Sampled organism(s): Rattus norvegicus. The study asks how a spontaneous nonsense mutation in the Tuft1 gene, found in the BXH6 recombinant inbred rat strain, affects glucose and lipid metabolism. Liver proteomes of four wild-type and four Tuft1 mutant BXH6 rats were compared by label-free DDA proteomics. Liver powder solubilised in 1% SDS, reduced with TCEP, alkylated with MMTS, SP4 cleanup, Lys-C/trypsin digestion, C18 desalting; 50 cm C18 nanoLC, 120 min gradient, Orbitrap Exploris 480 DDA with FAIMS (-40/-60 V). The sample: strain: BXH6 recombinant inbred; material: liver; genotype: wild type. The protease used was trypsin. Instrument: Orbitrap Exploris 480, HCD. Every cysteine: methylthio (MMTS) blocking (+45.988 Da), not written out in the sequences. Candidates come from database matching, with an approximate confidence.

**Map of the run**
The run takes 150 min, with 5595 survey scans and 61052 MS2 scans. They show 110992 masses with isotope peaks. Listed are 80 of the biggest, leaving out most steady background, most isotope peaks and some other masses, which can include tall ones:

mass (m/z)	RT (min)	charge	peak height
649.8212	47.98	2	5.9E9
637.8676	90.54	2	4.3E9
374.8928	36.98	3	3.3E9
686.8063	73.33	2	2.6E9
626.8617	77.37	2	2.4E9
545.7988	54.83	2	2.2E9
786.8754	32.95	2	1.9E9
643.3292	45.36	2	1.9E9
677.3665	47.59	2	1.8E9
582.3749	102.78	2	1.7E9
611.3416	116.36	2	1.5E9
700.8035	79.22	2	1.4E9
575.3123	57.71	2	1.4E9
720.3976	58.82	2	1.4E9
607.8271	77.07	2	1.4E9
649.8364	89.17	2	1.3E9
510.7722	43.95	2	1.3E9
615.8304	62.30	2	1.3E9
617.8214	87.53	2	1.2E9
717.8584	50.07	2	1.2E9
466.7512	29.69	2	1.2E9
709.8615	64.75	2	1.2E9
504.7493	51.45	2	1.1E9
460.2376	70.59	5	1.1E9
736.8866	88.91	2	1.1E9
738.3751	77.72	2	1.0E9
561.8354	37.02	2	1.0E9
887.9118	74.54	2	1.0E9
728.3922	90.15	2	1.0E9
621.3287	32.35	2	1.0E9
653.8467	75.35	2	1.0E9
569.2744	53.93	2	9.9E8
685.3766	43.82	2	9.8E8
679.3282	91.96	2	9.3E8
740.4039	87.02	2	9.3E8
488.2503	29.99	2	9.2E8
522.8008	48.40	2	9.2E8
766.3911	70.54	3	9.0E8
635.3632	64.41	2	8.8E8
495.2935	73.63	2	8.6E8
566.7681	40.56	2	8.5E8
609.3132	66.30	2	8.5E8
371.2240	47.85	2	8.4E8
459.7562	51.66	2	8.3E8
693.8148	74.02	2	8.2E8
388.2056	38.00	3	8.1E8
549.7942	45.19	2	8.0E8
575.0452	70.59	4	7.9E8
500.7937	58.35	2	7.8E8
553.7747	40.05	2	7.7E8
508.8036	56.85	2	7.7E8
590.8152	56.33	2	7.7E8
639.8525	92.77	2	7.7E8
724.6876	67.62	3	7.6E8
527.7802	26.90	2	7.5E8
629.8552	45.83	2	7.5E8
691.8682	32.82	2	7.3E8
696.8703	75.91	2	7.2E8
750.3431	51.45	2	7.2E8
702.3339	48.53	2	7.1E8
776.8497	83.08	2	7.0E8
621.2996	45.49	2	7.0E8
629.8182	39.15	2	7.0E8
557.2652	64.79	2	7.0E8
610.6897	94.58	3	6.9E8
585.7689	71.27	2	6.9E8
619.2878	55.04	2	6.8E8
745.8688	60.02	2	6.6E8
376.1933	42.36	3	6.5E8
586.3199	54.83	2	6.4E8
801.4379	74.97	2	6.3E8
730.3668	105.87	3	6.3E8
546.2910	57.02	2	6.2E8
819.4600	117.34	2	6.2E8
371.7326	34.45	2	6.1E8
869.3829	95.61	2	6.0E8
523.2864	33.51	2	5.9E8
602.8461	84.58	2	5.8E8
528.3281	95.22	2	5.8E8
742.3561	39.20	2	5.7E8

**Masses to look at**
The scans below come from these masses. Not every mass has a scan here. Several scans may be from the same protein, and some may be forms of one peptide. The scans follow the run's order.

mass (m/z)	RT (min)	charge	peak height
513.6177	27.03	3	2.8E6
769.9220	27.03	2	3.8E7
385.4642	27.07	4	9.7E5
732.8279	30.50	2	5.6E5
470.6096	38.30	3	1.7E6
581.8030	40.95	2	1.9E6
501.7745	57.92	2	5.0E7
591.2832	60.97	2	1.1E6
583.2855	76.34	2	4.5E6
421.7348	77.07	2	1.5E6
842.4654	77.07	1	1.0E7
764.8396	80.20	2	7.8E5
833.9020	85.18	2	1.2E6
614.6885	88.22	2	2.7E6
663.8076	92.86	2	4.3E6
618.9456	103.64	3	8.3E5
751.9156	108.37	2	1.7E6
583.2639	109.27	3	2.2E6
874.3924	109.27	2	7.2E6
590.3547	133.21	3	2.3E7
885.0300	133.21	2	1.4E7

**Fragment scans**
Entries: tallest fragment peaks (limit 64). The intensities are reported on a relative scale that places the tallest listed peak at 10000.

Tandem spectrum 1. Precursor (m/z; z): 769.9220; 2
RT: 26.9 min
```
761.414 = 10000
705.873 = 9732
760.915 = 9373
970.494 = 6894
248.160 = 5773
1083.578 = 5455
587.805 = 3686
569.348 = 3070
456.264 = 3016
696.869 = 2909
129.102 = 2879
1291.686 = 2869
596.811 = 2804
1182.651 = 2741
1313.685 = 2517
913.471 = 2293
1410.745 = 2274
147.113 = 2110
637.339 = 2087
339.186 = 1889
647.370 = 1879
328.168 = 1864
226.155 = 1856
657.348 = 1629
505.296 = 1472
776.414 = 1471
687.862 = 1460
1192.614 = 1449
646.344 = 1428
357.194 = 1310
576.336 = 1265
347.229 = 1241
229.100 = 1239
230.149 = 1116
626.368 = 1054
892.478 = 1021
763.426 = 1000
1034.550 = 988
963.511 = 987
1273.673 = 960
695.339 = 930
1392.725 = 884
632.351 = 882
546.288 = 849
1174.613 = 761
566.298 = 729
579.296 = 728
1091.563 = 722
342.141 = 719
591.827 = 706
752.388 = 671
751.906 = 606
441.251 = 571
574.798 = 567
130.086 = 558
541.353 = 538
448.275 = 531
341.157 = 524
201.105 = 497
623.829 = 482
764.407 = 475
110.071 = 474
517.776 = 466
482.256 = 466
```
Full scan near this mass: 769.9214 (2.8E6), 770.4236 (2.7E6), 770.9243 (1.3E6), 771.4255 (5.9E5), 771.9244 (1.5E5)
Putative peptide: KPMVLGHEAAGTVTK (secure, 99%)
From: Sorbitol dehydrogenase (Sord, P27867)
Assigned peaks:
```
761.414 = 10000 (prec-NH3++)
705.873 = 9732 (y14++)
760.915 = 9373 (prec-H2O++)
970.494 = 6894 (y10+)
248.160 = 5773 (y2+)
1083.578 = 5455 (y11+)
587.805 = 3686 (b12-H2O++)
569.348 = 3070 (b5+)
456.264 = 3016 (b4+)
696.869 = 2909 (b14++)
129.102 = 2879 (y1-H2O+)
1291.686 = 2869 (b13+)
596.811 = 2804 (b12++)
1182.651 = 2741 (y12+)
1313.685 = 2517 (y13+)
913.471 = 2293 (y9+)
1410.745 = 2274 (y14+)
147.113 = 2110 (y1+)
637.339 = 2087 (b13-H2O++)
339.186 = 1889 (b3-H2O+)
647.370 = 1879 (y7+)
328.168 = 1864 (internal PMV)
226.155 = 1856 (b2+)
657.348 = 1629 (y13++)
505.296 = 1472 (y5+)
776.414 = 1471 (y8+)
687.862 = 1460 (b14-H2O++)
1192.614 = 1449 (b12+)
646.344 = 1428 (b13++)
357.194 = 1310 (b3+)
576.336 = 1265 (y6+)
347.229 = 1241 (y3+)
229.100 = 1239 (internal PM)
230.149 = 1116 (y2-H2O+)
626.368 = 1054 (b6+)
892.478 = 1021 (b8+)
763.426 = 1000 (b7+)
1034.550 = 988 (b10+)
963.511 = 987 (b9+)
1273.673 = 960 (b13-H2O+)
695.339 = 930 (?)
1392.725 = 884 (b14+)
632.351 = 882 (?)
546.288 = 849 (b11++)
1174.613 = 761 (b12-H2O+)
566.298 = 729 (?)
579.296 = 728 (?)
1091.563 = 722 (b11+)
342.141 = 719 (?)
591.827 = 706 (y12++)
752.388 = 671 (?)
751.906 = 606 (?)
441.251 = 571 (internal PMVL)
574.798 = 567 (?)
130.086 = 558 (y1-NH3+)
541.353 = 538 (a5+)
448.275 = 531 (y4+)
341.157 = 524 (?)
201.105 = 497 (internal PM-CO)
623.829 = 482 (?)
764.407 = 475 (?)
110.071 = 474 (immonium H)
517.776 = 466 (b10++)
482.256 = 466 (b9++)
```

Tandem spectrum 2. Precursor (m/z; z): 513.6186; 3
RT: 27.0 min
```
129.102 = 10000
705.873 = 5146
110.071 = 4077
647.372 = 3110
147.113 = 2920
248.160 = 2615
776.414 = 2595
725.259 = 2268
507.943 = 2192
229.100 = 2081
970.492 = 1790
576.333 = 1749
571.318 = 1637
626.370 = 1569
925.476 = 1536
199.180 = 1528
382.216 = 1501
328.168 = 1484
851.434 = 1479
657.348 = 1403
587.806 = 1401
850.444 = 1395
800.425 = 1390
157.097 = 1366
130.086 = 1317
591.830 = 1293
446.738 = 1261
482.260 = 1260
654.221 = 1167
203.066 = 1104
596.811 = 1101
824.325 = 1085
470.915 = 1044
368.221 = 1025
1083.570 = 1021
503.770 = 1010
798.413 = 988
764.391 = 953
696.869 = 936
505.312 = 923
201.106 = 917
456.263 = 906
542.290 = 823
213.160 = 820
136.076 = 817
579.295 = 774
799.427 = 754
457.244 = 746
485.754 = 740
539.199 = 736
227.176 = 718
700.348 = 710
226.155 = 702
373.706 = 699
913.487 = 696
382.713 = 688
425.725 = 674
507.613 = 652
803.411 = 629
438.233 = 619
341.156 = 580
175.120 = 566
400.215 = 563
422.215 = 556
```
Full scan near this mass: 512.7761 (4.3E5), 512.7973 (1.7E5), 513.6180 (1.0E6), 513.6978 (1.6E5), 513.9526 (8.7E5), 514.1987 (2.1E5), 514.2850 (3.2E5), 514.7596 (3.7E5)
The same neutral mass as scan 1, in a different charge state and at about the same time. The peaks in common include scan 1's y6+, y7+, y8+, y10+, y11+, y12++, y13++ and y14++.
Putative peptide: KPMVLGHEAAGTVTK (secure, 99%)
From: Sorbitol dehydrogenase (Sord, P27867)
Assigned peaks:
```
129.102 = 10000 (y1-H2O+)
705.873 = 5146 (y14++)
110.071 = 4077 (immonium H)
647.372 = 3110 (y7+)
147.113 = 2920 (y1+)
248.160 = 2615 (y2+)
776.414 = 2595 (y8+)
725.259 = 2268 (?)
507.943 = 2192 (prec-NH3+++)
229.100 = 2081 (internal PM)
970.492 = 1790 (y10+)
576.333 = 1749 (y6+)
571.318 = 1637 (?)
626.370 = 1569 (b6+)
925.476 = 1536 (?)
199.180 = 1528 (?)
382.216 = 1501 (b7++)
328.168 = 1484 (internal PMV)
851.434 = 1479 (?)
657.348 = 1403 (y13++)
587.806 = 1401 (b12-H2O++)
850.444 = 1395 (?)
800.425 = 1390 (?)
157.097 = 1366 (?)
130.086 = 1317 (y1-NH3+)
591.830 = 1293 (y12++)
446.738 = 1261 (b8++)
482.260 = 1260 (b9++)
654.221 = 1167 (?)
203.066 = 1104 (?)
596.811 = 1101 (b12++)
824.325 = 1085 (?)
470.915 = 1044 (y14+++)
368.221 = 1025 (?)
1083.570 = 1021 (y11+)
503.770 = 1010 (?)
798.413 = 988 (?)
764.391 = 953 (?)
696.869 = 936 (b14++)
505.312 = 923 (?)
201.106 = 917 (internal PM-CO)
456.263 = 906 (b4+)
542.290 = 823 (y11++)
213.160 = 820 (internal VL)
136.076 = 817 (?)
579.295 = 774 (?)
799.427 = 754 (?)
457.244 = 746 (y9++)
485.754 = 740 (y10++)
539.199 = 736 (?)
227.176 = 718 (?)
700.348 = 710 (?)
226.155 = 702 (b2+)
373.706 = 699 (b7-NH3++)
913.487 = 696 (?)
382.713 = 688 (?)
425.725 = 674 (?)
507.613 = 652 (prec-H2O+++)
803.411 = 629 (?)
438.233 = 619 (?)
341.156 = 580 (?)
175.120 = 566 (?)
400.215 = 563 (?)
422.215 = 556 (?)
```

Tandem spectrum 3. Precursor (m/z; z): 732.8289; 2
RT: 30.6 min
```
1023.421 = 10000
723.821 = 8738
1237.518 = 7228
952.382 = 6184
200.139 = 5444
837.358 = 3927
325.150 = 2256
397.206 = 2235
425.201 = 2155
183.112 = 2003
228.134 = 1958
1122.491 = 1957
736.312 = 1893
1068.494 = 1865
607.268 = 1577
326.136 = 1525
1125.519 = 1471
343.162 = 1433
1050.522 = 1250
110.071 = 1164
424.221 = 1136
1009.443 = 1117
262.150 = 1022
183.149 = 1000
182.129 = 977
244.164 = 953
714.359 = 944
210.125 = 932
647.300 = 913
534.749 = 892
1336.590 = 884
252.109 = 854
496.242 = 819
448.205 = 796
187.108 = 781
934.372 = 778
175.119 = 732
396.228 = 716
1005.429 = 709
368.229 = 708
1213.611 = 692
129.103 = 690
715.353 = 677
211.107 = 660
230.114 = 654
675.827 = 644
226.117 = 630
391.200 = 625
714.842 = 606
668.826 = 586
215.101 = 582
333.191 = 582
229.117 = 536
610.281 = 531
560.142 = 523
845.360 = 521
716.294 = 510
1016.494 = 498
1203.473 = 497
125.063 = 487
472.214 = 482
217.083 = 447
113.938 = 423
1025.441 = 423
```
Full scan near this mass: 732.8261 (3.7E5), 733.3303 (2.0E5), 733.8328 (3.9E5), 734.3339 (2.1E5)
Putative peptide: QVDVADTESEESR (secure, 99%)
From: NBAS subunit of NRZ tethering complex (Nbas, F1M0U5)
Assigned peaks:
```
1023.421 = 10000 (y9+)
723.821 = 8738 (prec-H2O++)
1237.518 = 7228 (y11+)
952.382 = 6184 (y8+)
200.139 = 5444 (a2+)
837.358 = 3927 (y7+)
325.150 = 2256 (b3-H2O+)
397.206 = 2235 (?)
425.201 = 2155 (b4-NH3+)
183.112 = 2003 (?)
228.134 = 1958 (b2+)
1122.491 = 1957 (y10+)
736.312 = 1893 (y6+)
1068.494 = 1865 (?)
607.268 = 1577 (y5+)
326.136 = 1525 (b3-NH3+)
1125.519 = 1471 (?)
343.162 = 1433 (b3+)
1050.522 = 1250 (?)
110.071 = 1164 (?)
424.221 = 1136 (b4-H2O+)
1009.443 = 1117 (?)
262.150 = 1022 (y2+)
183.149 = 1000 (?)
182.129 = 977 (?)
244.164 = 953 (?)
714.359 = 944 (?)
210.125 = 932 (b2-H2O+)
647.300 = 913 (?)
534.749 = 892 (?)
1336.590 = 884 (y12+)
252.109 = 854 (?)
496.242 = 819 (b5-NH3+)
448.205 = 796 (?)
187.108 = 781 (internal VD-CO)
934.372 = 778 (y8-H2O+)
175.119 = 732 (y1+)
396.228 = 716 (?)
1005.429 = 709 (?)
368.229 = 708 (?)
1213.611 = 692 (?)
129.103 = 690 (?)
715.353 = 677 (?)
211.107 = 660 (b2-NH3+)
230.114 = 654 (?)
675.827 = 644 (?)
226.117 = 630 (?)
391.200 = 625 (?)
714.842 = 606 (?)
668.826 = 586 (?)
215.101 = 582 (internal VD)
333.191 = 582 (?)
229.117 = 536 (?)
610.281 = 531 (b6-H2O+)
560.142 = 523 (?)
845.360 = 521 (?)
716.294 = 510 (?)
1016.494 = 498 (?)
1203.473 = 497 (?)
125.063 = 487 (?)
472.214 = 482 (?)
217.083 = 447 (internal DT)
113.938 = 423 (?)
1025.441 = 423 (?)
```

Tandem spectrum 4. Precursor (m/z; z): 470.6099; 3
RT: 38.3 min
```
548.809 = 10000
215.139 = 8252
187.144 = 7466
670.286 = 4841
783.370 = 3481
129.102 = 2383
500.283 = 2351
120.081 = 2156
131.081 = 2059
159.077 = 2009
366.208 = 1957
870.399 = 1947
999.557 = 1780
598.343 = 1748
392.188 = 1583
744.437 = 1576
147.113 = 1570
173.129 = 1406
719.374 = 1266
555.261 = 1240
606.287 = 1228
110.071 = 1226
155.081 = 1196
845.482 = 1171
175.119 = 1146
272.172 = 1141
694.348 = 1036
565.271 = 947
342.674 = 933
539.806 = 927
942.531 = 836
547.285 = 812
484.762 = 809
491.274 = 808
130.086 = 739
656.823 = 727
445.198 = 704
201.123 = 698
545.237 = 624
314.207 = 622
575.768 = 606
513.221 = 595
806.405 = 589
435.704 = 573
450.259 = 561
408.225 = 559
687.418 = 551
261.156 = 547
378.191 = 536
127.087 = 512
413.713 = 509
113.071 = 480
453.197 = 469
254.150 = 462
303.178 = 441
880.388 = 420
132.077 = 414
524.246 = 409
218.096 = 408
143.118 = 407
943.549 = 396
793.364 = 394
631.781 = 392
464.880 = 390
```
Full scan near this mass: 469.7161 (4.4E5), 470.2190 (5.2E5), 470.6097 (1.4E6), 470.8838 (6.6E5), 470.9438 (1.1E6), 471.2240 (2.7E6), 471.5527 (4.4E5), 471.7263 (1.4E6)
Putative peptide: TLVPGPTGSSRPLK (secure, 99%)
From: Peptidyl-prolyl cis-trans isomerase FKBP8 (Fkbp8, Q3B7U9)
Assigned peaks:
```
548.809 = 10000 (y11++)
215.139 = 8252 (b2+)
187.144 = 7466 (a2+)
670.286 = 4841 (?)
783.370 = 3481 (?)
129.102 = 2383 (y1-H2O+)
500.283 = 2351 (y10++)
120.081 = 2156 (?)
131.081 = 2059 (?)
159.077 = 2009 (?)
366.208 = 1957 (y11+++)
870.399 = 1947 (?)
999.557 = 1780 (y10+)
598.343 = 1748 (y12++)
392.188 = 1583 (?)
744.437 = 1576 (y7+)
147.113 = 1570 (y1+)
173.129 = 1406 (?)
719.374 = 1266 (?)
555.261 = 1240 (?)
606.287 = 1228 (?)
110.071 = 1226 (?)
155.081 = 1196 (internal PG)
845.482 = 1171 (y8+)
175.119 = 1146 (?)
272.172 = 1141 (?)
694.348 = 1036 (?)
565.271 = 947 (?)
342.674 = 933 (?)
539.806 = 927 (y11-H2O++)
942.531 = 836 (y9+)
547.285 = 812 (?)
484.762 = 809 (?)
491.274 = 808 (y10-H2O++)
130.086 = 739 (y1-NH3+)
656.823 = 727 (?)
445.198 = 704 (?)
201.123 = 698 (?)
545.237 = 624 (?)
314.207 = 622 (b3+)
575.768 = 606 (?)
513.221 = 595 (?)
806.405 = 589 (?)
435.704 = 573 (?)
450.259 = 561 (?)
408.225 = 559 (?)
687.418 = 551 (y6+)
261.156 = 547 (?)
378.191 = 536 (?)
127.087 = 512 (internal PG-CO)
413.713 = 509 (?)
113.071 = 480 (?)
453.197 = 469 (?)
254.150 = 462 (internal VPG)
303.178 = 441 (?)
880.388 = 420 (?)
132.077 = 414 (?)
524.246 = 409 (?)
218.096 = 408 (?)
143.118 = 407 (?)
943.549 = 396 (?)
793.364 = 394 (?)
631.781 = 392 (?)
464.880 = 390 (?)
```
Likely interfering peptide: ASLDM[Oxidation]FNK (2+, m/z 471.22): b2+ 159.077, y2+ 261.156, y3+ 408.225, y4+ 555.261, y5+ 670.286, y6+ 783.370, y7+ 870.399

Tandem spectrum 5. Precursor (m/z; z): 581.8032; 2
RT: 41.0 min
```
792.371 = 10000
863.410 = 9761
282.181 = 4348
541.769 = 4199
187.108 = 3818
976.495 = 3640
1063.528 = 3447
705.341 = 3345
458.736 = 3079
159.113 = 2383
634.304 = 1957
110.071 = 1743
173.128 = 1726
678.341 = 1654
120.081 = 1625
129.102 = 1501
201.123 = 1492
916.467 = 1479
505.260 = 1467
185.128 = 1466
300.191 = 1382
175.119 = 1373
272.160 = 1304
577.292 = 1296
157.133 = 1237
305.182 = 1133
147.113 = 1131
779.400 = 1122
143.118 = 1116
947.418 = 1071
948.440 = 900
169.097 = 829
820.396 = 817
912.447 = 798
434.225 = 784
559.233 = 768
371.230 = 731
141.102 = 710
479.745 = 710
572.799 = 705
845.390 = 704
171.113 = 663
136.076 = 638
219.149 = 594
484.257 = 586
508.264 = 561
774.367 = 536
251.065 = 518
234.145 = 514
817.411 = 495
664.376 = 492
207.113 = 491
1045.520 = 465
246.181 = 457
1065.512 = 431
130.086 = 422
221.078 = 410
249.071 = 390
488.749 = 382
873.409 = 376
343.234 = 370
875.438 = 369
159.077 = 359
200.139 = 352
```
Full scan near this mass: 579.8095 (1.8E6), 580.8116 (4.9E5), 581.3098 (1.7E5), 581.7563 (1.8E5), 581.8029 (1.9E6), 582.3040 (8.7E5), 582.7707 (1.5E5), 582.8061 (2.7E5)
Putative peptide: VSLASAEAEASK (secure, 99%)
From: Apolipoprotein L 7a like 1 (Apol7al1, A0A0G2JXY3)
Assigned peaks:
```
792.371 = 10000 (y8+)
863.410 = 9761 (y9+)
282.181 = 4348 (b3-H2O+)
541.769 = 4199 (?)
187.108 = 3818 (b2+)
976.495 = 3640 (y10+)
1063.528 = 3447 (y11+)
705.341 = 3345 (y7+)
458.736 = 3079 (?)
159.113 = 2383 (a2+)
634.304 = 1957 (y6+)
110.071 = 1743 (?)
173.128 = 1726 (internal SL-CO)
678.341 = 1654 (?)
120.081 = 1625 (?)
129.102 = 1501 (y1-H2O+)
201.123 = 1492 (internal SL)
916.467 = 1479 (?)
505.260 = 1467 (y5+)
185.128 = 1466 (internal LA)
300.191 = 1382 (b3+)
175.119 = 1373 (?)
272.160 = 1304 (internal SLA)
577.292 = 1296 (?)
157.133 = 1237 (internal LA-CO)
305.182 = 1133 (y3+)
147.113 = 1131 (y1+)
779.400 = 1122 (?)
143.118 = 1116 (?)
947.418 = 1071 (?)
948.440 = 900 (?)
169.097 = 829 (b2-H2O+)
820.396 = 817 (?)
912.447 = 798 (?)
434.225 = 784 (y4+)
559.233 = 768 (?)
371.230 = 731 (b4+)
141.102 = 710 (?)
479.745 = 710 (y10-H2O++)
572.799 = 705 (prec-H2O++)
845.390 = 704 (?)
171.113 = 663 (?)
136.076 = 638 (?)
219.149 = 594 (?)
484.257 = 586 (?)
508.264 = 561 (?)
774.367 = 536 (y8-H2O+)
251.065 = 518 (?)
234.145 = 514 (y2+)
817.411 = 495 (?)
664.376 = 492 (?)
207.113 = 491 (?)
1045.520 = 465 (y11-H2O+)
246.181 = 457 (?)
1065.512 = 431 (?)
130.086 = 422 (y1-NH3+)
221.078 = 410 (?)
249.071 = 390 (?)
488.749 = 382 (y10++)
873.409 = 376 (?)
343.234 = 370 (a4+)
875.438 = 369 (?)
159.077 = 359 (internal AS)
200.139 = 352 (?)
```

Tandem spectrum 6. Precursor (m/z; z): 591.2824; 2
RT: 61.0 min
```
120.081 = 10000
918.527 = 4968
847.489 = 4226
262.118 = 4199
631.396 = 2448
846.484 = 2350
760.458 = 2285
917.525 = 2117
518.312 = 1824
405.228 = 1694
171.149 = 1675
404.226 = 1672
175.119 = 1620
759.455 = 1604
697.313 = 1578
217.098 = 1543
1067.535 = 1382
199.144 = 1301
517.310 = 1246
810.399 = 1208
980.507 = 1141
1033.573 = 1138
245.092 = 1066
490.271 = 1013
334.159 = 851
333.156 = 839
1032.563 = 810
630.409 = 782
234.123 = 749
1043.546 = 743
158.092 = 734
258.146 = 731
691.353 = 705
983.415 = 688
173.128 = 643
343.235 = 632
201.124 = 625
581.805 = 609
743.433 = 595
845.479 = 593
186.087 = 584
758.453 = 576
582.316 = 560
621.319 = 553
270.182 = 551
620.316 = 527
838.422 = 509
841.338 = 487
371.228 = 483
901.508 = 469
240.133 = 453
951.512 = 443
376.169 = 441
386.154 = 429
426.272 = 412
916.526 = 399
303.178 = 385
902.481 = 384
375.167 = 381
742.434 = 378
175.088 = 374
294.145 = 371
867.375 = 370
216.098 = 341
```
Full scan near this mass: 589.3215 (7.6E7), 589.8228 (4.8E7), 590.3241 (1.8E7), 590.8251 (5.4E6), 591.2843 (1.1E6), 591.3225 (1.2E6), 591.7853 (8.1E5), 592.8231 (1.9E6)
Putative peptide: VVAACAMPVM[Oxidation]K (probable, 90%)
From: NADH-ubiquinone oxidoreductase 75 kDa subunit, mitochondrial (Ndufs1, Q66HF1)
Assigned peaks:
```
120.081 = 10000 (?)
918.527 = 4968 (?)
847.489 = 4226 (?)
262.118 = 4199 (?)
631.396 = 2448 (?)
846.484 = 2350 (?)
760.458 = 2285 (?)
917.525 = 2117 (?)
518.312 = 1824 (?)
405.228 = 1694 (?)
171.149 = 1675 (a2+)
404.226 = 1672 (?)
175.119 = 1620 (?)
759.455 = 1604 (?)
697.313 = 1578 (?)
217.098 = 1543 (?)
1067.535 = 1382 (?)
199.144 = 1301 (b2+)
517.310 = 1246 (?)
810.399 = 1208 (?)
980.507 = 1141 (?)
1033.573 = 1138 (?)
245.092 = 1066 (?)
490.271 = 1013 (y4+)
334.159 = 851 (?)
333.156 = 839 (?)
1032.563 = 810 (?)
630.409 = 782 (?)
234.123 = 749 (?)
1043.546 = 743 (?)
158.092 = 734 (?)
258.146 = 731 (?)
691.353 = 705 (?)
983.415 = 688 (y9+)
173.128 = 643 (?)
343.235 = 632 (?)
201.124 = 625 (?)
581.805 = 609 (?)
743.433 = 595 (?)
845.479 = 593 (?)
186.087 = 584 (?)
758.453 = 576 (?)
582.316 = 560 (?)
621.319 = 553 (y5+)
270.182 = 551 (b3+)
620.316 = 527 (?)
838.422 = 509 (?)
841.338 = 487 (y7+)
371.228 = 483 (?)
901.508 = 469 (?)
240.133 = 453 (?)
951.512 = 443 (?)
376.169 = 441 (?)
386.154 = 429 (?)
426.272 = 412 (y4-CH4SO+)
916.526 = 399 (?)
303.178 = 385 (?)
902.481 = 384 (?)
375.167 = 381 (?)
742.434 = 378 (?)
175.088 = 374 (?)
294.145 = 371 (y2+)
867.375 = 370 (?)
216.098 = 341 (?)
```

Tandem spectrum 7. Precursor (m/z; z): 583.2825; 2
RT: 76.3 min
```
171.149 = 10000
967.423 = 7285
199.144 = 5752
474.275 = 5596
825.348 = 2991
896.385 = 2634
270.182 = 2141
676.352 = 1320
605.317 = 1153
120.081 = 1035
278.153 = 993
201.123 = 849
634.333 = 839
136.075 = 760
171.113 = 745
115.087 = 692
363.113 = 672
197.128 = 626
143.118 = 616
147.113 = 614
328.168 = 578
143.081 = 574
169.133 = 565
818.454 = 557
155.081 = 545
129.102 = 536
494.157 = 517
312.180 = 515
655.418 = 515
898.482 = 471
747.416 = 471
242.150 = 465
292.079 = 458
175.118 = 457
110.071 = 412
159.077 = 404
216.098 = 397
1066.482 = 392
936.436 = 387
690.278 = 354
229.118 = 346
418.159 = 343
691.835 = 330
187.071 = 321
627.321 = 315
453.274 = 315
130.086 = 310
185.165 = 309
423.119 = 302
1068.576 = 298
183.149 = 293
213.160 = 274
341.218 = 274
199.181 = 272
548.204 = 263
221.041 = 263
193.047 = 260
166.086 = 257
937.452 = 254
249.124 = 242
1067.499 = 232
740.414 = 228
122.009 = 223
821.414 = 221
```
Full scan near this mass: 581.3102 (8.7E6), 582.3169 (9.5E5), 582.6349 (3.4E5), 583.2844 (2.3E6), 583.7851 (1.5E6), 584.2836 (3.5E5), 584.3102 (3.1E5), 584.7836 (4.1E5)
Relative to scan 6, this peptide measures about 16.00 Da lighter. Recurring here: that scan's b2+ and b3+. Shifted by that mass: that scan's y2+ to 278.153, y4+ to 474.275, y5+ to 605.317, y7+ to 825.348, y9+ to 967.423.
Putative peptide: VVAACAMPVMK (secure, 99%)
From: NADH-ubiquinone oxidoreductase 75 kDa subunit, mitochondrial (Ndufs1, Q66HF1)
Assigned peaks:
```
171.149 = 10000 (a2+)
967.423 = 7285 (y9+)
199.144 = 5752 (b2+)
474.275 = 5596 (y4+)
825.348 = 2991 (y7+)
896.385 = 2634 (y8+)
270.182 = 2141 (b3+)
676.352 = 1320 (y6+)
605.317 = 1153 (y5+)
120.081 = 1035 (?)
278.153 = 993 (y2+)
201.123 = 849 (?)
634.333 = 839 (?)
136.075 = 760 (?)
171.113 = 745 (internal VA)
115.087 = 692 (internal AA-CO)
363.113 = 672 (internal AACA)
197.128 = 626 (internal PV)
143.118 = 616 (internal VA-CO)
147.113 = 614 (y1+)
328.168 = 578 (internal MPV)
143.081 = 574 (internal AA)
169.133 = 565 (internal PV-CO)
818.454 = 557 (?)
155.081 = 545 (?)
129.102 = 536 (y1-H2O+)
494.157 = 517 (?)
312.180 = 515 (?)
655.418 = 515 (?)
898.482 = 471 (?)
747.416 = 471 (?)
242.150 = 465 (internal VAA)
292.079 = 458 (internal AAC)
175.118 = 457 (?)
110.071 = 412 (?)
159.077 = 404 (?)
216.098 = 397 (?)
1066.482 = 392 (y10+)
936.436 = 387 (?)
690.278 = 354 (?)
229.118 = 346 (?)
418.159 = 343 (?)
691.835 = 330 (?)
187.071 = 321 (?)
627.321 = 315 (?)
453.274 = 315 (?)
130.086 = 310 (y1-NH3+)
185.165 = 309 (?)
423.119 = 302 (internal ACAM)
1068.576 = 298 (?)
183.149 = 293 (?)
213.160 = 274 (?)
341.218 = 274 (b4+)
199.181 = 272 (?)
548.204 = 263 (?)
221.041 = 263 (internal AC)
193.047 = 260 (internal AC-CO)
166.086 = 257 (?)
937.452 = 254 (?)
249.124 = 242 (?)
1067.499 = 232 (?)
740.414 = 228 (?)
122.009 = 223 (?)
821.414 = 221 (?)
```

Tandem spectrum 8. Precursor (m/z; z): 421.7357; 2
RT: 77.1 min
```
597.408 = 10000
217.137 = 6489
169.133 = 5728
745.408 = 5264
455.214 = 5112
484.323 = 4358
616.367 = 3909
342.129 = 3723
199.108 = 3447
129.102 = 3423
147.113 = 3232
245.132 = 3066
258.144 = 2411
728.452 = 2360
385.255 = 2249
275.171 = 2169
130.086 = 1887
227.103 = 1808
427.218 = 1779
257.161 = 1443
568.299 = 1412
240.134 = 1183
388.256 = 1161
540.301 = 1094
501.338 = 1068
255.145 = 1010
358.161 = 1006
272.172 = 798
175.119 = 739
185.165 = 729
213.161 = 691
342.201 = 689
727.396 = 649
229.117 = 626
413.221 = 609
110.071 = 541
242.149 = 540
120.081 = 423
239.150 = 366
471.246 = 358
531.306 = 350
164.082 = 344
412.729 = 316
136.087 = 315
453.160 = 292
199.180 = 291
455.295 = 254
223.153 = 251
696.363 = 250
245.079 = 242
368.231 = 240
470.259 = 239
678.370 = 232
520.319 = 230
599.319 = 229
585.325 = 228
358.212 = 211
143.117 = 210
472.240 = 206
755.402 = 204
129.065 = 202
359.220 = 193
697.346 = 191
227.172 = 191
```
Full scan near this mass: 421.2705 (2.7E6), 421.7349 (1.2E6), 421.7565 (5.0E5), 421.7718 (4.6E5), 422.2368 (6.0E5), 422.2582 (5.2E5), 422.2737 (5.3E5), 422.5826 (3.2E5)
Putative peptide: [Gln->pyro-Glu]-QTELLQK (probable, 90%)
From: Centlein (Cntln, A0A8I6ASB3)
Assigned peaks:
```
597.408 = 10000 (?)
217.137 = 6489 (?)
169.133 = 5728 (?)
745.408 = 5264 (?)
455.214 = 5112 (b4+)
484.323 = 4358 (?)
616.367 = 3909 (?)
342.129 = 3723 (b3+)
199.108 = 3447 (?)
129.102 = 3423 (y1-H2O+)
147.113 = 3232 (y1+)
245.132 = 3066 (?)
258.144 = 2411 (y2-NH3+)
728.452 = 2360 (?)
385.255 = 2249 (?)
275.171 = 2169 (y2+)
130.086 = 1887 (y1-NH3+)
227.103 = 1808 (?)
427.218 = 1779 (a4+)
257.161 = 1443 (y2-H2O+)
568.299 = 1412 (b5+)
240.134 = 1183 (?)
388.256 = 1161 (y3+)
540.301 = 1094 (a5+)
501.338 = 1068 (y4+)
255.145 = 1010 (?)
358.161 = 1006 (?)
272.172 = 798 (?)
175.119 = 739 (?)
185.165 = 729 (?)
213.161 = 691 (?)
342.201 = 689 (?)
727.396 = 649 (?)
229.117 = 626 (?)
413.221 = 609 (prec-NH3++)
110.071 = 541 (?)
242.149 = 540 (?)
120.081 = 423 (?)
239.150 = 366 (?)
471.246 = 358 (?)
531.306 = 350 (?)
164.082 = 344 (?)
412.729 = 316 (prec-H2O++)
136.087 = 315 (?)
453.160 = 292 (?)
199.180 = 291 (?)
455.295 = 254 (?)
223.153 = 251 (?)
696.363 = 250 (b6+)
245.079 = 242 (?)
368.231 = 240 (?)
470.259 = 239 (?)
678.370 = 232 (?)
520.319 = 230 (?)
599.319 = 229 (?)
585.325 = 228 (?)
358.212 = 211 (?)
143.117 = 210 (?)
472.240 = 206 (?)
755.402 = 204 (?)
129.065 = 202 (?)
359.220 = 193 (?)
697.346 = 191 (?)
227.172 = 191 (?)
```

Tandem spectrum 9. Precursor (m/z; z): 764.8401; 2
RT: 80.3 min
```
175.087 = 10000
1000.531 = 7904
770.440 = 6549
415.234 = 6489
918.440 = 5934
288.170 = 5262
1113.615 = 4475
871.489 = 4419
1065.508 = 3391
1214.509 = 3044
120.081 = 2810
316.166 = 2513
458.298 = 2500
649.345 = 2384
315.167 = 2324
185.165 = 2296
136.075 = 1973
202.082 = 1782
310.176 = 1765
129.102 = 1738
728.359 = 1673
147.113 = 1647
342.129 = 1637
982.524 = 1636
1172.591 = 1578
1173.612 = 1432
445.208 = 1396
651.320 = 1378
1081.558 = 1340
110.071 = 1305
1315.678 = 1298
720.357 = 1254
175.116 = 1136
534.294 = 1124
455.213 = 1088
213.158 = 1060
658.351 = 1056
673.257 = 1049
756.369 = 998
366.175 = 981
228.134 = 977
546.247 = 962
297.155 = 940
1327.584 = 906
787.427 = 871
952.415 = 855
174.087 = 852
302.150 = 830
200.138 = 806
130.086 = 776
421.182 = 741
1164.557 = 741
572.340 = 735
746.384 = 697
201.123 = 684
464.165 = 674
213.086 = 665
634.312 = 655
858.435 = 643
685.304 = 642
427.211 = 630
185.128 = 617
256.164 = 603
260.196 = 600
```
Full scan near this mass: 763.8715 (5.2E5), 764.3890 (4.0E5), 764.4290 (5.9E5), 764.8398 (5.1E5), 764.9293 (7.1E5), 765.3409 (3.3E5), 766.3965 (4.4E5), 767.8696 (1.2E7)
Putative peptide: NSLCFPEDTEISK (probable, 90%)
From: Rho-associated protein kinase 2 (Rock2, Q62868)
Assigned peaks:
```
175.087 = 10000 (?)
1000.531 = 7904 (?)
770.440 = 6549 (?)
415.234 = 6489 (?)
918.440 = 5934 (y8+)
288.170 = 5262 (?)
1113.615 = 4475 (?)
871.489 = 4419 (?)
1065.508 = 3391 (y9+)
1214.509 = 3044 (y10+)
120.081 = 2810 (immonium F)
316.166 = 2513 (?)
458.298 = 2500 (?)
649.345 = 2384 (?)
315.167 = 2324 (b3+)
185.165 = 2296 (?)
136.075 = 1973 (?)
202.082 = 1782 (b2+)
310.176 = 1765 (?)
129.102 = 1738 (y1-H2O+)
728.359 = 1673 (?)
147.113 = 1647 (y1+)
342.129 = 1637 (internal PED)
982.524 = 1636 (?)
1172.591 = 1578 (?)
1173.612 = 1432 (?)
445.208 = 1396 (?)
651.320 = 1378 (?)
1081.558 = 1340 (?)
110.071 = 1305 (?)
1315.678 = 1298 (?)
720.357 = 1254 (?)
175.116 = 1136 (?)
534.294 = 1124 (?)
455.213 = 1088 (?)
213.158 = 1060 (?)
658.351 = 1056 (?)
673.257 = 1049 (?)
756.369 = 998 (?)
366.175 = 981 (?)
228.134 = 977 (?)
546.247 = 962 (?)
297.155 = 940 (b3-H2O+)
1327.584 = 906 (y11+)
787.427 = 871 (?)
952.415 = 855 (?)
174.087 = 852 (a2+)
302.150 = 830 (?)
200.138 = 806 (?)
130.086 = 776 (y1-NH3+)
421.182 = 741 (?)
1164.557 = 741 (?)
572.340 = 735 (?)
746.384 = 697 (?)
201.123 = 684 (?)
464.165 = 674 (b4+)
213.086 = 665 (?)
634.312 = 655 (?)
858.435 = 643 (?)
685.304 = 642 (internal PEDTEI)
427.211 = 630 (?)
185.128 = 617 (?)
256.164 = 603 (?)
260.196 = 600 (?)
```

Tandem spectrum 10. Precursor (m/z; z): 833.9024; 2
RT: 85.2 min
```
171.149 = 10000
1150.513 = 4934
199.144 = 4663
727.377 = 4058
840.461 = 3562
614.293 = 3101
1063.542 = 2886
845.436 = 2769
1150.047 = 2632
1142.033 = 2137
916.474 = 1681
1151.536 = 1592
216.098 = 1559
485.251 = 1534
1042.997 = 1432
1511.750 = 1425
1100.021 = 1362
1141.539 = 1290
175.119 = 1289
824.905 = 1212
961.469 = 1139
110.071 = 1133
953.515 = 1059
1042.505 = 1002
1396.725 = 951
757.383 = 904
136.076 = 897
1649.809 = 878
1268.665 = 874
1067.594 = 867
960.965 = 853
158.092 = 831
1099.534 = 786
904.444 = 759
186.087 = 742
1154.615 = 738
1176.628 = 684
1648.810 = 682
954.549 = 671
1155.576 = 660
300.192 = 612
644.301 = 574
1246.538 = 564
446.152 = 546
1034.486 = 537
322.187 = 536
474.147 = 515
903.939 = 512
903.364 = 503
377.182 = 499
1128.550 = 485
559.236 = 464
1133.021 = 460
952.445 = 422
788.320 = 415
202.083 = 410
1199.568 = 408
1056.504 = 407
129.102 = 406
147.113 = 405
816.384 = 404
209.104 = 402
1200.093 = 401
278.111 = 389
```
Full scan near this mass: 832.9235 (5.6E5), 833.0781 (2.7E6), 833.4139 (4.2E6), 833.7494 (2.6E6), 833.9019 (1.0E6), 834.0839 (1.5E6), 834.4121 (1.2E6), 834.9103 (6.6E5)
Putative peptide: LGGNCIFAPANVTSEK (probable, 90%)
From: 3-hydroxyacyl-CoA dehydrogenase type-2 (Hsd17b10, O70351)
Assigned peaks:
```
171.149 = 10000 (?)
1150.513 = 4934 (?)
199.144 = 4663 (?)
727.377 = 4058 (?)
840.461 = 3562 (?)
614.293 = 3101 (?)
1063.542 = 2886 (y10+)
845.436 = 2769 (y8+)
1150.047 = 2632 (?)
1142.033 = 2137 (?)
916.474 = 1681 (y9+)
1151.536 = 1592 (?)
216.098 = 1559 (?)
485.251 = 1534 (?)
1042.997 = 1432 (?)
1511.750 = 1425 (?)
1100.021 = 1362 (?)
1141.539 = 1290 (?)
175.119 = 1289 (?)
824.905 = 1212 (?)
961.469 = 1139 (?)
110.071 = 1133 (?)
953.515 = 1059 (?)
1042.505 = 1002 (?)
1396.725 = 951 (?)
757.383 = 904 (?)
136.076 = 897 (?)
1649.809 = 878 (?)
1268.665 = 874 (?)
1067.594 = 867 (?)
960.965 = 853 (?)
158.092 = 831 (?)
1099.534 = 786 (?)
904.444 = 759 (?)
186.087 = 742 (?)
1154.615 = 738 (?)
1176.628 = 684 (y11+)
1648.810 = 682 (?)
954.549 = 671 (?)
1155.576 = 660 (?)
300.192 = 612 (?)
644.301 = 574 (?)
1246.538 = 564 (?)
446.152 = 546 (?)
1034.486 = 537 (?)
322.187 = 536 (?)
474.147 = 515 (b5-NH3+)
903.939 = 512 (?)
903.364 = 503 (?)
377.182 = 499 (?)
1128.550 = 485 (?)
559.236 = 464 (?)
1133.021 = 460 (?)
952.445 = 422 (?)
788.320 = 415 (?)
202.083 = 410 (?)
1199.568 = 408 (?)
1056.504 = 407 (?)
129.102 = 406 (y1-H2O+)
147.113 = 405 (y1+)
816.384 = 404 (?)
209.104 = 402 (?)
1200.093 = 401 (?)
278.111 = 389 (?)
```

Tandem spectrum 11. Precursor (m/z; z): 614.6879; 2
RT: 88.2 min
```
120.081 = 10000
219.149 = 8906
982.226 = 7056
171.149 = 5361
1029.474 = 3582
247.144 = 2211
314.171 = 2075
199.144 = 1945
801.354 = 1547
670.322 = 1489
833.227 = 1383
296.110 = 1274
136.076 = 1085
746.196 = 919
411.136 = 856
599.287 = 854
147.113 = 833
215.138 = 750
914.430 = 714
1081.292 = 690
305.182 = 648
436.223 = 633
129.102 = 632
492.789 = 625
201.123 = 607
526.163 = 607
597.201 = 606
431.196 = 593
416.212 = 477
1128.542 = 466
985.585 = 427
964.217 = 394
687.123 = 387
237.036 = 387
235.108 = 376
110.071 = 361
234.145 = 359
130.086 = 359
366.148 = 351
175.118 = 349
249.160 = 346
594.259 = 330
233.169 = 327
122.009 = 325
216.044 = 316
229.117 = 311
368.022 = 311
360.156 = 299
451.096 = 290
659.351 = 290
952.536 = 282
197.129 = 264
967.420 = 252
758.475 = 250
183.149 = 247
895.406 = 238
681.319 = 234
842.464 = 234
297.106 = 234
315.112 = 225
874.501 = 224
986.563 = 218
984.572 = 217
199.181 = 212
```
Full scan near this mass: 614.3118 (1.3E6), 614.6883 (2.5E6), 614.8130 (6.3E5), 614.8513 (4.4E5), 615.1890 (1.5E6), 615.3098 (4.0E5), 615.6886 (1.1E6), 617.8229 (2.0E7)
Putative peptide: FVCSCADDCK (secure, 99%)
From: Ectonucleotide pyrophosphatase/phosphodiesterase family member 1 (Enpp1, Q924C3)
Assigned peaks:
```
120.081 = 10000 (immonium F)
219.149 = 8906 (a2+)
982.226 = 7056 (y8+)
171.149 = 5361 (?)
1029.474 = 3582 (?)
247.144 = 2211 (b2+)
314.171 = 2075 (?)
199.144 = 1945 (?)
801.354 = 1547 (?)
670.322 = 1489 (?)
833.227 = 1383 (y7+)
296.110 = 1274 (y2+)
136.076 = 1085 (?)
746.196 = 919 (y6+)
411.136 = 856 (y3+)
599.287 = 854 (?)
147.113 = 833 (y1+)
215.138 = 750 (?)
914.430 = 714 (?)
1081.292 = 690 (y9+)
305.182 = 648 (?)
436.223 = 633 (?)
129.102 = 632 (y1-H2O+)
492.789 = 625 (?)
201.123 = 607 (?)
526.163 = 607 (y4+)
597.201 = 606 (y5+)
431.196 = 593 (?)
416.212 = 477 (?)
1128.542 = 466 (?)
985.585 = 427 (?)
964.217 = 394 (y8-H2O+)
687.123 = 387 (?)
237.036 = 387 (internal CS)
235.108 = 376 (?)
110.071 = 361 (?)
234.145 = 359 (?)
130.086 = 359 (y1-NH3+)
366.148 = 351 (?)
175.118 = 349 (?)
249.160 = 346 (?)
594.259 = 330 (?)
233.169 = 327 (?)
122.009 = 325 (?)
216.044 = 316 (?)
229.117 = 311 (?)
368.022 = 311 (?)
360.156 = 299 (?)
451.096 = 290 (internal CADD)
659.351 = 290 (?)
952.536 = 282 (?)
197.129 = 264 (?)
967.420 = 252 (?)
758.475 = 250 (?)
183.149 = 247 (?)
895.406 = 238 (?)
681.319 = 234 (?)
842.464 = 234 (?)
297.106 = 234 (?)
315.112 = 225 (?)
874.501 = 224 (?)
986.563 = 218 (?)
984.572 = 217 (?)
199.181 = 212 (?)
```

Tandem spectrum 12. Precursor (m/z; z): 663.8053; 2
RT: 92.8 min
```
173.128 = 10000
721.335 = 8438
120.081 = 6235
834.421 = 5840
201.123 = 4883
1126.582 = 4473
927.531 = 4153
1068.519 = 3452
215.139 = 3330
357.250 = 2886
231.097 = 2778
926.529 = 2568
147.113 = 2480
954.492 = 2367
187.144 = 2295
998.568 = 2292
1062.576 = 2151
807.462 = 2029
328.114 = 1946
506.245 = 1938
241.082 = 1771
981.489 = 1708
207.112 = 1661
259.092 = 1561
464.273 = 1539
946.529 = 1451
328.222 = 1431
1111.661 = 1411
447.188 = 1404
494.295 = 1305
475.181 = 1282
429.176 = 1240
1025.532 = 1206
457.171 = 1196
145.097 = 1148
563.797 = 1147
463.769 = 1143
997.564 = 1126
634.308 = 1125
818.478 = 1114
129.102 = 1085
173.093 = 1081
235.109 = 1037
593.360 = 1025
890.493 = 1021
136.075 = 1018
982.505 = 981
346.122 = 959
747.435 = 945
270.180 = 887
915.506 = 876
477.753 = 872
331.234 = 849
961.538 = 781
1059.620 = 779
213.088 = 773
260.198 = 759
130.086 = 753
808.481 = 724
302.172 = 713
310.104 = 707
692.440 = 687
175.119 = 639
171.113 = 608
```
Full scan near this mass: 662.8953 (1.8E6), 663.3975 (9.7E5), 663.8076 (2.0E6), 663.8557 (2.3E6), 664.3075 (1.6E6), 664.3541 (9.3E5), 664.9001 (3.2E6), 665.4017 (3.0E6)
Putative peptide: EESFLSQCPIK (secure, 99%)
From: Ectonucleotide pyrophosphatase/phosphodiesterase family member 1 (Enpp1, Q924C3)
Assigned peaks:
```
173.128 = 10000 (?)
721.335 = 8438 (y6+)
120.081 = 6235 (immonium F)
834.421 = 5840 (y7+)
201.123 = 4883 (?)
1126.582 = 4473 (?)
927.531 = 4153 (?)
1068.519 = 3452 (y9+)
215.139 = 3330 (?)
357.250 = 2886 (y3+)
231.097 = 2778 (a2+)
926.529 = 2568 (?)
147.113 = 2480 (y1+)
954.492 = 2367 (?)
187.144 = 2295 (?)
998.568 = 2292 (?)
1062.576 = 2151 (?)
807.462 = 2029 (?)
328.114 = 1946 (b3-H2O+)
506.245 = 1938 (y4+)
241.082 = 1771 (b2-H2O+)
981.489 = 1708 (y8+)
207.112 = 1661 (?)
259.092 = 1561 (b2+)
464.273 = 1539 (?)
946.529 = 1451 (?)
328.222 = 1431 (?)
1111.661 = 1411 (?)
447.188 = 1404 (?)
494.295 = 1305 (?)
475.181 = 1282 (b4-H2O+)
429.176 = 1240 (?)
1025.532 = 1206 (?)
457.171 = 1196 (?)
145.097 = 1148 (?)
563.797 = 1147 (?)
463.769 = 1143 (?)
997.564 = 1126 (?)
634.308 = 1125 (y5+)
818.478 = 1114 (?)
129.102 = 1085 (y1-H2O+)
173.093 = 1081 (?)
235.109 = 1037 (?)
593.360 = 1025 (?)
890.493 = 1021 (?)
136.075 = 1018 (?)
982.505 = 981 (?)
346.122 = 959 (b3+)
747.435 = 945 (?)
270.180 = 887 (?)
915.506 = 876 (?)
477.753 = 872 (?)
331.234 = 849 (?)
961.538 = 781 (?)
1059.620 = 779 (?)
213.088 = 773 (?)
260.198 = 759 (y2+)
130.086 = 753 (y1-NH3+)
808.481 = 724 (?)
302.172 = 713 (?)
310.104 = 707 (?)
692.440 = 687 (?)
175.119 = 639 (?)
171.113 = 608 (?)
```
Likely interfering peptide: TVTAM[Oxidation]DVVYALK (2+, m/z 663.86): b2+ 201.123, b3+ 302.172, y3+ 331.234, y4+ 494.295, y7+ 807.462, y8+ 954.492, y9+ 1025.532, y10+ 1126.582

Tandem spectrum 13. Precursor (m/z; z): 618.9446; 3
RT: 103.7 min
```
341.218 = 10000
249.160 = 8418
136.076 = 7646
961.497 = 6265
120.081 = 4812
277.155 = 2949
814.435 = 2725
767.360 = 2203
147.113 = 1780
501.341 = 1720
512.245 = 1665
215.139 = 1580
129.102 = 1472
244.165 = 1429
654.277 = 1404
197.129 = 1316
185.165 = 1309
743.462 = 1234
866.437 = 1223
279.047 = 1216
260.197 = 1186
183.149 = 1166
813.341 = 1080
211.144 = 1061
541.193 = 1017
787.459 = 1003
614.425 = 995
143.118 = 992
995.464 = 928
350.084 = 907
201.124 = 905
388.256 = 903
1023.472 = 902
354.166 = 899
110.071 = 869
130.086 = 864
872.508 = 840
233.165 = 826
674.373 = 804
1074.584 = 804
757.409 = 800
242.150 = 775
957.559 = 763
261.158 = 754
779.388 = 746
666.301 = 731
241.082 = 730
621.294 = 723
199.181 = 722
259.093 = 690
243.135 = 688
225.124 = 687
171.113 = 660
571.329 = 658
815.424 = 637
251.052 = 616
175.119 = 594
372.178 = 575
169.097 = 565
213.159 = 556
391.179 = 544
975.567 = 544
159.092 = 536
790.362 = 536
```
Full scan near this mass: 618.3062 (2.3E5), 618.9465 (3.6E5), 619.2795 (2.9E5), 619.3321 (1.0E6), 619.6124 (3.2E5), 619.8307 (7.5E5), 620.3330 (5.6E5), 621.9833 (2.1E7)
Putative peptide: VDMTCEEEEELLQLK (probable, 90%)
From: Peptidyl-prolyl cis-trans isomerase FKBP8 (Fkbp8, Q3B7U9)
Assigned peaks:
```
341.218 = 10000 (?)
249.160 = 8418 (?)
136.076 = 7646 (?)
961.497 = 6265 (?)
120.081 = 4812 (?)
277.155 = 2949 (?)
814.435 = 2725 (?)
767.360 = 2203 (?)
147.113 = 1780 (y1+)
501.341 = 1720 (y4+)
512.245 = 1665 (?)
215.139 = 1580 (?)
129.102 = 1472 (y1-H2O+)
244.165 = 1429 (?)
654.277 = 1404 (?)
197.129 = 1316 (?)
185.165 = 1309 (?)
743.462 = 1234 (y6+)
866.437 = 1223 (?)
279.047 = 1216 (?)
260.197 = 1186 (y2+)
183.149 = 1166 (?)
813.341 = 1080 (?)
211.144 = 1061 (?)
541.193 = 1017 (?)
787.459 = 1003 (?)
614.425 = 995 (y5+)
143.118 = 992 (?)
995.464 = 928 (?)
350.084 = 907 (?)
201.124 = 905 (?)
388.256 = 903 (y3+)
1023.472 = 902 (?)
354.166 = 899 (?)
110.071 = 869 (?)
130.086 = 864 (y1-NH3+)
872.508 = 840 (y7+)
233.165 = 826 (?)
674.373 = 804 (?)
1074.584 = 804 (?)
757.409 = 800 (?)
242.150 = 775 (?)
957.559 = 763 (?)
261.158 = 754 (?)
779.388 = 746 (?)
666.301 = 731 (?)
241.082 = 730 (?)
621.294 = 723 (?)
199.181 = 722 (?)
259.093 = 690 (?)
243.135 = 688 (?)
225.124 = 687 (?)
171.113 = 660 (?)
571.329 = 658 (?)
815.424 = 637 (?)
251.052 = 616 (?)
175.119 = 594 (?)
372.178 = 575 (?)
169.097 = 565 (?)
213.159 = 556 (?)
391.179 = 544 (?)
975.567 = 544 (?)
159.092 = 536 (?)
790.362 = 536 (?)
```

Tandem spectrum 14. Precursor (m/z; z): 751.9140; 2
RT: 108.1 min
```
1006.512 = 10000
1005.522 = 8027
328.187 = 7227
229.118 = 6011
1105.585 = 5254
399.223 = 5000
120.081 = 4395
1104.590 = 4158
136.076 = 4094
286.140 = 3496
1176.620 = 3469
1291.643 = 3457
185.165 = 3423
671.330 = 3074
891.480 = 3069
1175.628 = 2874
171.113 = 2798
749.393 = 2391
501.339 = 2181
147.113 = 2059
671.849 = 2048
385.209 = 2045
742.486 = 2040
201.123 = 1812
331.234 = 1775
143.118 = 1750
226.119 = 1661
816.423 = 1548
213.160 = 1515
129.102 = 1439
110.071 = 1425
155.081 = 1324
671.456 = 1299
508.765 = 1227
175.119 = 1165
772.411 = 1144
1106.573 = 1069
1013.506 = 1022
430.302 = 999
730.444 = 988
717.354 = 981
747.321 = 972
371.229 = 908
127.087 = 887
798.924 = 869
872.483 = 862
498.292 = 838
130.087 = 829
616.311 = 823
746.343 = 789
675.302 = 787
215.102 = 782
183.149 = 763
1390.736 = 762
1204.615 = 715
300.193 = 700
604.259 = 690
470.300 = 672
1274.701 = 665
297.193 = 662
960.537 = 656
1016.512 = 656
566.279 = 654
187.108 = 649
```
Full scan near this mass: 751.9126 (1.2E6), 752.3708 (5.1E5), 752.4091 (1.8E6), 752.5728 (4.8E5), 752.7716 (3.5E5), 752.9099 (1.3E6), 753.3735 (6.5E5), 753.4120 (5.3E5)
Putative peptide: IDVAVNCAGIAVAIK (secure, 99%)
From: 3-hydroxyacyl-CoA dehydrogenase type-2 (Hsd17b10, O70351)
Assigned peaks:
```
1006.512 = 10000 (?)
1005.522 = 8027 (y10+)
328.187 = 7227 (b3+)
229.118 = 6011 (b2+)
1105.585 = 5254 (y11+ isotope)
399.223 = 5000 (b4+)
120.081 = 4395 (?)
1104.590 = 4158 (y11+)
136.076 = 4094 (?)
286.140 = 3496 (internal DVA)
1176.620 = 3469 (?)
1291.643 = 3457 (?)
185.165 = 3423 (?)
671.330 = 3074 (?)
891.480 = 3069 (y9+)
1175.628 = 2874 (y12+)
171.113 = 2798 (?)
749.393 = 2391 (?)
501.339 = 2181 (y5+)
147.113 = 2059 (y1+)
671.849 = 2048 (?)
385.209 = 2045 (internal DVAV)
742.486 = 2040 (y8+)
201.123 = 1812 (a2+)
331.234 = 1775 (y3+)
143.118 = 1750 (?)
226.119 = 1661 (?)
816.423 = 1548 (?)
213.160 = 1515 (?)
129.102 = 1439 (y1-H2O+)
110.071 = 1425 (?)
155.081 = 1324 (?)
671.456 = 1299 (?)
508.765 = 1227 (?)
175.119 = 1165 (?)
772.411 = 1144 (?)
1106.573 = 1069 (?)
1013.506 = 1022 (?)
430.302 = 999 (y4+)
730.444 = 988 (?)
717.354 = 981 (?)
747.321 = 972 (?)
371.229 = 908 (a4+)
127.087 = 887 (?)
798.924 = 869 (?)
872.483 = 862 (?)
498.292 = 838 (b5+)
130.087 = 829 (y1-NH3+)
616.311 = 823 (?)
746.343 = 789 (?)
675.302 = 787 (?)
215.102 = 782 (?)
183.149 = 763 (?)
1390.736 = 762 (?)
1204.615 = 715 (?)
300.193 = 700 (a3+)
604.259 = 690 (?)
470.300 = 672 (a5+)
1274.701 = 665 (y13+)
297.193 = 662 (?)
960.537 = 656 (?)
1016.512 = 656 (?)
566.279 = 654 (?)
187.108 = 649 (?)
```

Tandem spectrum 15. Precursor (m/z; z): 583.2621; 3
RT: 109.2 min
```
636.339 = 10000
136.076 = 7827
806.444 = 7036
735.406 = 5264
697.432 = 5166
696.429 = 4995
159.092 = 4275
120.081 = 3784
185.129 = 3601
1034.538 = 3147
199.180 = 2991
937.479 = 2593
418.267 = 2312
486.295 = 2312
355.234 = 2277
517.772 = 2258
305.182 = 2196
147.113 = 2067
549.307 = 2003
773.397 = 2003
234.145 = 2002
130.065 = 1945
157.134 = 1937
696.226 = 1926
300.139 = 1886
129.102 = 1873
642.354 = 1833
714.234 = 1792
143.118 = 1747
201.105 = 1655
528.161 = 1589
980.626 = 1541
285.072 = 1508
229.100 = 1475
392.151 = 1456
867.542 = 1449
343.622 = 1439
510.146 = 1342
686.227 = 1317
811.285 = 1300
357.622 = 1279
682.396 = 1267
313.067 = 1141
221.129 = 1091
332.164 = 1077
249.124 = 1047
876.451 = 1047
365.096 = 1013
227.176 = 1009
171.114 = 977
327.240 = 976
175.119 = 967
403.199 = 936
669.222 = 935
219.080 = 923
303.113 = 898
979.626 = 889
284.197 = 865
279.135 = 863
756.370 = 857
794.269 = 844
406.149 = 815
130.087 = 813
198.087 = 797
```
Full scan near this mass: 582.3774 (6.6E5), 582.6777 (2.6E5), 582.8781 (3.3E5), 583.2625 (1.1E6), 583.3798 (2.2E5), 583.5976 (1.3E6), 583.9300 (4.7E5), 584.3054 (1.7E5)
Putative peptide: YCNTWPMAVSMLASK (secure, 99%)
From: Sorbitol dehydrogenase (Sord, P27867)
Assigned peaks:
```
636.339 = 10000 (y6+)
136.076 = 7827 (immonium Y)
806.444 = 7036 (y8+)
735.406 = 5264 (y7+)
697.432 = 5166 (?)
696.429 = 4995 (?)
159.092 = 4275 (immonium W)
120.081 = 3784 (?)
185.129 = 3601 (?)
1034.538 = 3147 (y10+)
199.180 = 2991 (?)
937.479 = 2593 (y9+)
418.267 = 2312 (y4+)
486.295 = 2312 (?)
355.234 = 2277 (?)
517.772 = 2258 (y10++)
305.182 = 2196 (y3+)
147.113 = 2067 (y1+)
549.307 = 2003 (y5+)
773.397 = 2003 (?)
234.145 = 2002 (y2+)
130.065 = 1945 (?)
157.134 = 1937 (?)
696.226 = 1926 (b5-H2O+)
300.139 = 1886 (internal PMA)
129.102 = 1873 (y1-H2O+)
642.354 = 1833 (?)
714.234 = 1792 (b5+)
143.118 = 1747 (internal AV-CO)
201.105 = 1655 (internal PM-CO)
528.161 = 1589 (b4+)
980.626 = 1541 (?)
285.072 = 1508 (a2+)
229.100 = 1475 (internal PM)
392.151 = 1456 (?)
867.542 = 1449 (?)
343.622 = 1439 (?)
510.146 = 1342 (b4-H2O+)
686.227 = 1317 (?)
811.285 = 1300 (b6+)
357.622 = 1279 (?)
682.396 = 1267 (?)
313.067 = 1141 (b2+)
221.129 = 1091 (?)
332.164 = 1077 (internal SML)
249.124 = 1047 (?)
876.451 = 1047 (?)
365.096 = 1013 (internal CNT)
227.176 = 1009 (?)
171.114 = 977 (internal AV)
327.240 = 976 (?)
175.119 = 967 (?)
403.199 = 936 (internal SMLA)
669.222 = 935 (?)
219.080 = 923 (internal SM)
303.113 = 898 (?)
979.626 = 889 (?)
284.197 = 865 (?)
279.135 = 863 (?)
756.370 = 857 (?)
794.269 = 844 (b6-NH3+)
406.149 = 815 (?)
130.087 = 813 (y1-NH3+)
198.087 = 797 (?)
```
Likely interfering peptide: IALGIPLPEIK (2+, m/z 582.38): b2+ 185.129, b4+ 355.234, y4+ 486.295, y6+ 696.429, y9+ 979.626

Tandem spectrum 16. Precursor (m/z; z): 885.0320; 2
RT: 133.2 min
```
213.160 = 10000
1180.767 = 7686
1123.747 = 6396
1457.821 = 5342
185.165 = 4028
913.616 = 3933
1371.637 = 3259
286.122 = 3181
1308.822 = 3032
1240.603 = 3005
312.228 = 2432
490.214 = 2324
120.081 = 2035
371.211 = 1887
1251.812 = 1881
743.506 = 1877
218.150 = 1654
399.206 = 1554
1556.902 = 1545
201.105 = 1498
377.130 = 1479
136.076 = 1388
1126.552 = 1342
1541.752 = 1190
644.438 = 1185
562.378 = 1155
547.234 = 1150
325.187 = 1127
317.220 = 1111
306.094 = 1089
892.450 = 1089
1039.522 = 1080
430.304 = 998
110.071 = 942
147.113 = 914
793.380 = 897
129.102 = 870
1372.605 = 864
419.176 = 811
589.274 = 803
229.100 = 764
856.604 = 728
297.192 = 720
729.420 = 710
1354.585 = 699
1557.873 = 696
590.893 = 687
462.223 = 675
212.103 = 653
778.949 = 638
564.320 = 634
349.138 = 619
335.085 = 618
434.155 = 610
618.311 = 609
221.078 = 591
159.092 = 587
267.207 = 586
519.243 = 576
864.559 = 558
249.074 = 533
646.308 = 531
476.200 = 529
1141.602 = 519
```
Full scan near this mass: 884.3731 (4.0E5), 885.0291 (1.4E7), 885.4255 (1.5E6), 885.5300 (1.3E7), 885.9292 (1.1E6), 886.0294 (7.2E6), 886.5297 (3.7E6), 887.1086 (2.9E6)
Putative peptide: VLVCGAGPIGIVTLLVAK (secure, 99%)
From: Sorbitol dehydrogenase (Sord, P27867)
Assigned peaks:
```
213.160 = 10000 (b2+)
1180.767 = 7686 (y12+)
1123.747 = 6396 (y11+)
1457.821 = 5342 (y15+)
185.165 = 4028 (a2+)
913.616 = 3933 (y9+)
1371.637 = 3259 (?)
286.122 = 3181 (?)
1308.822 = 3032 (y14+)
1240.603 = 3005 (?)
312.228 = 2432 (b3+)
490.214 = 2324 (?)
120.081 = 2035 (?)
371.211 = 1887 (?)
1251.812 = 1881 (y13+)
743.506 = 1877 (y7+)
218.150 = 1654 (y2+)
399.206 = 1554 (?)
1556.902 = 1545 (y16+)
201.105 = 1498 (?)
377.130 = 1479 (internal VCGA)
136.076 = 1388 (?)
1126.552 = 1342 (?)
1541.752 = 1190 (?)
644.438 = 1185 (y6+)
562.378 = 1155 (y11++)
547.234 = 1150 (?)
325.187 = 1127 (internal GPIG)
317.220 = 1111 (y3+)
306.094 = 1089 (internal VCG)
892.450 = 1089 (?)
1039.522 = 1080 (?)
430.304 = 998 (y4+)
110.071 = 942 (?)
147.113 = 914 (y1+)
793.380 = 897 (?)
129.102 = 870 (y1-H2O+)
1372.605 = 864 (?)
419.176 = 811 (?)
589.274 = 803 (b6+)
229.100 = 764 (?)
856.604 = 728 (y8+)
297.192 = 720 (?)
729.420 = 710 (y15++)
1354.585 = 699 (?)
1557.873 = 696 (?)
590.893 = 687 (y12++)
462.223 = 675 (?)
212.103 = 653 (?)
778.949 = 638 (y16++)
564.320 = 634 (?)
349.138 = 619 (?)
335.085 = 618 (internal CGAG)
434.155 = 610 (?)
618.311 = 609 (a7+)
221.078 = 591 (internal VC-CO)
159.092 = 587 (?)
267.207 = 586 (?)
519.243 = 576 (?)
864.559 = 558 (?)
249.074 = 533 (internal VC)
646.308 = 531 (b7+)
476.200 = 529 (?)
1141.602 = 519 (?)
```

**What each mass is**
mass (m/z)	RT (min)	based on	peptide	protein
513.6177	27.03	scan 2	KPMVLGHEAAGTVTK	Sord
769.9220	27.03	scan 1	KPMVLGHEAAGTVTK	Sord
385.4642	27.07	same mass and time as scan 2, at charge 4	KPMVLGHEAAGTVTK	Sord
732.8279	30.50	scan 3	QVDVADTESEESR	Nbas
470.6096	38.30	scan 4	TLVPGPTGSSRPLK	Fkbp8
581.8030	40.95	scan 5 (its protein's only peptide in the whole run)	VSLASAEAEASK	Apol7al1 (rests on one peptide)
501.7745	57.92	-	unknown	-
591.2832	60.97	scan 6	VVAACAMPVM[Oxidation]K	Ndufs1
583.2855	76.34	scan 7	VVAACAMPVMK	Ndufs1
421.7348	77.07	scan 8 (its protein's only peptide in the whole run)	[Gln->pyro-Glu]-QTELLQK	Cntln (rests on one peptide)
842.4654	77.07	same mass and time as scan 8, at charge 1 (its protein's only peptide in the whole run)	[Gln->pyro-Glu]-QTELLQK	Cntln (rests on one peptide)
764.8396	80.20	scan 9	NSLCFPEDTEISK	Rock2
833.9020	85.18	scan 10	LGGNCIFAPANVTSEK	Hsd17b10
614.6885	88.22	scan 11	FVCSCADDCK	Enpp1
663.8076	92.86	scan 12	EESFLSQCPIK	Enpp1
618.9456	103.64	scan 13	VDMTCEEEEELLQLK	Fkbp8
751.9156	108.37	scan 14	IDVAVNCAGIAVAIK	Hsd17b10
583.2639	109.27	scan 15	YCNTWPMAVSMLASK	Sord
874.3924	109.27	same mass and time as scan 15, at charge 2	YCNTWPMAVSMLASK	Sord
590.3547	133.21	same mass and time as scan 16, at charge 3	VLVCGAGPIGIVTLLVAK	Sord
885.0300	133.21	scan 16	VLVCGAGPIGIVTLLVAK	Sord

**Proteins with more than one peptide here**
- Scans 1, 2, 15 and 16: 3 peptides of Sorbitol dehydrogenase (Sord, P27867). These scans cover residues 64-78, 176-193 and 300-314 of its 357 residues.
- Scans 4 and 13: 2 peptides of Peptidyl-prolyl cis-trans isomerase FKBP8 (Fkbp8, Q3B7U9). These scans cover residues 96-109 and 248-262 of its 403 residues.
- Scans 10 and 14: 2 peptides of 3-hydroxyacyl-CoA dehydrogenase type-2 (Hsd17b10, O70351). These scans cover residues 54-69 and 85-99 of its 261 residues.
- Scans 11 and 12: 2 peptides of Ectonucleotide pyrophosphatase/phosphodiesterase family member 1 (Enpp1, Q924C3). These scans cover residues 144-153 and 589-599 of its 906 residues.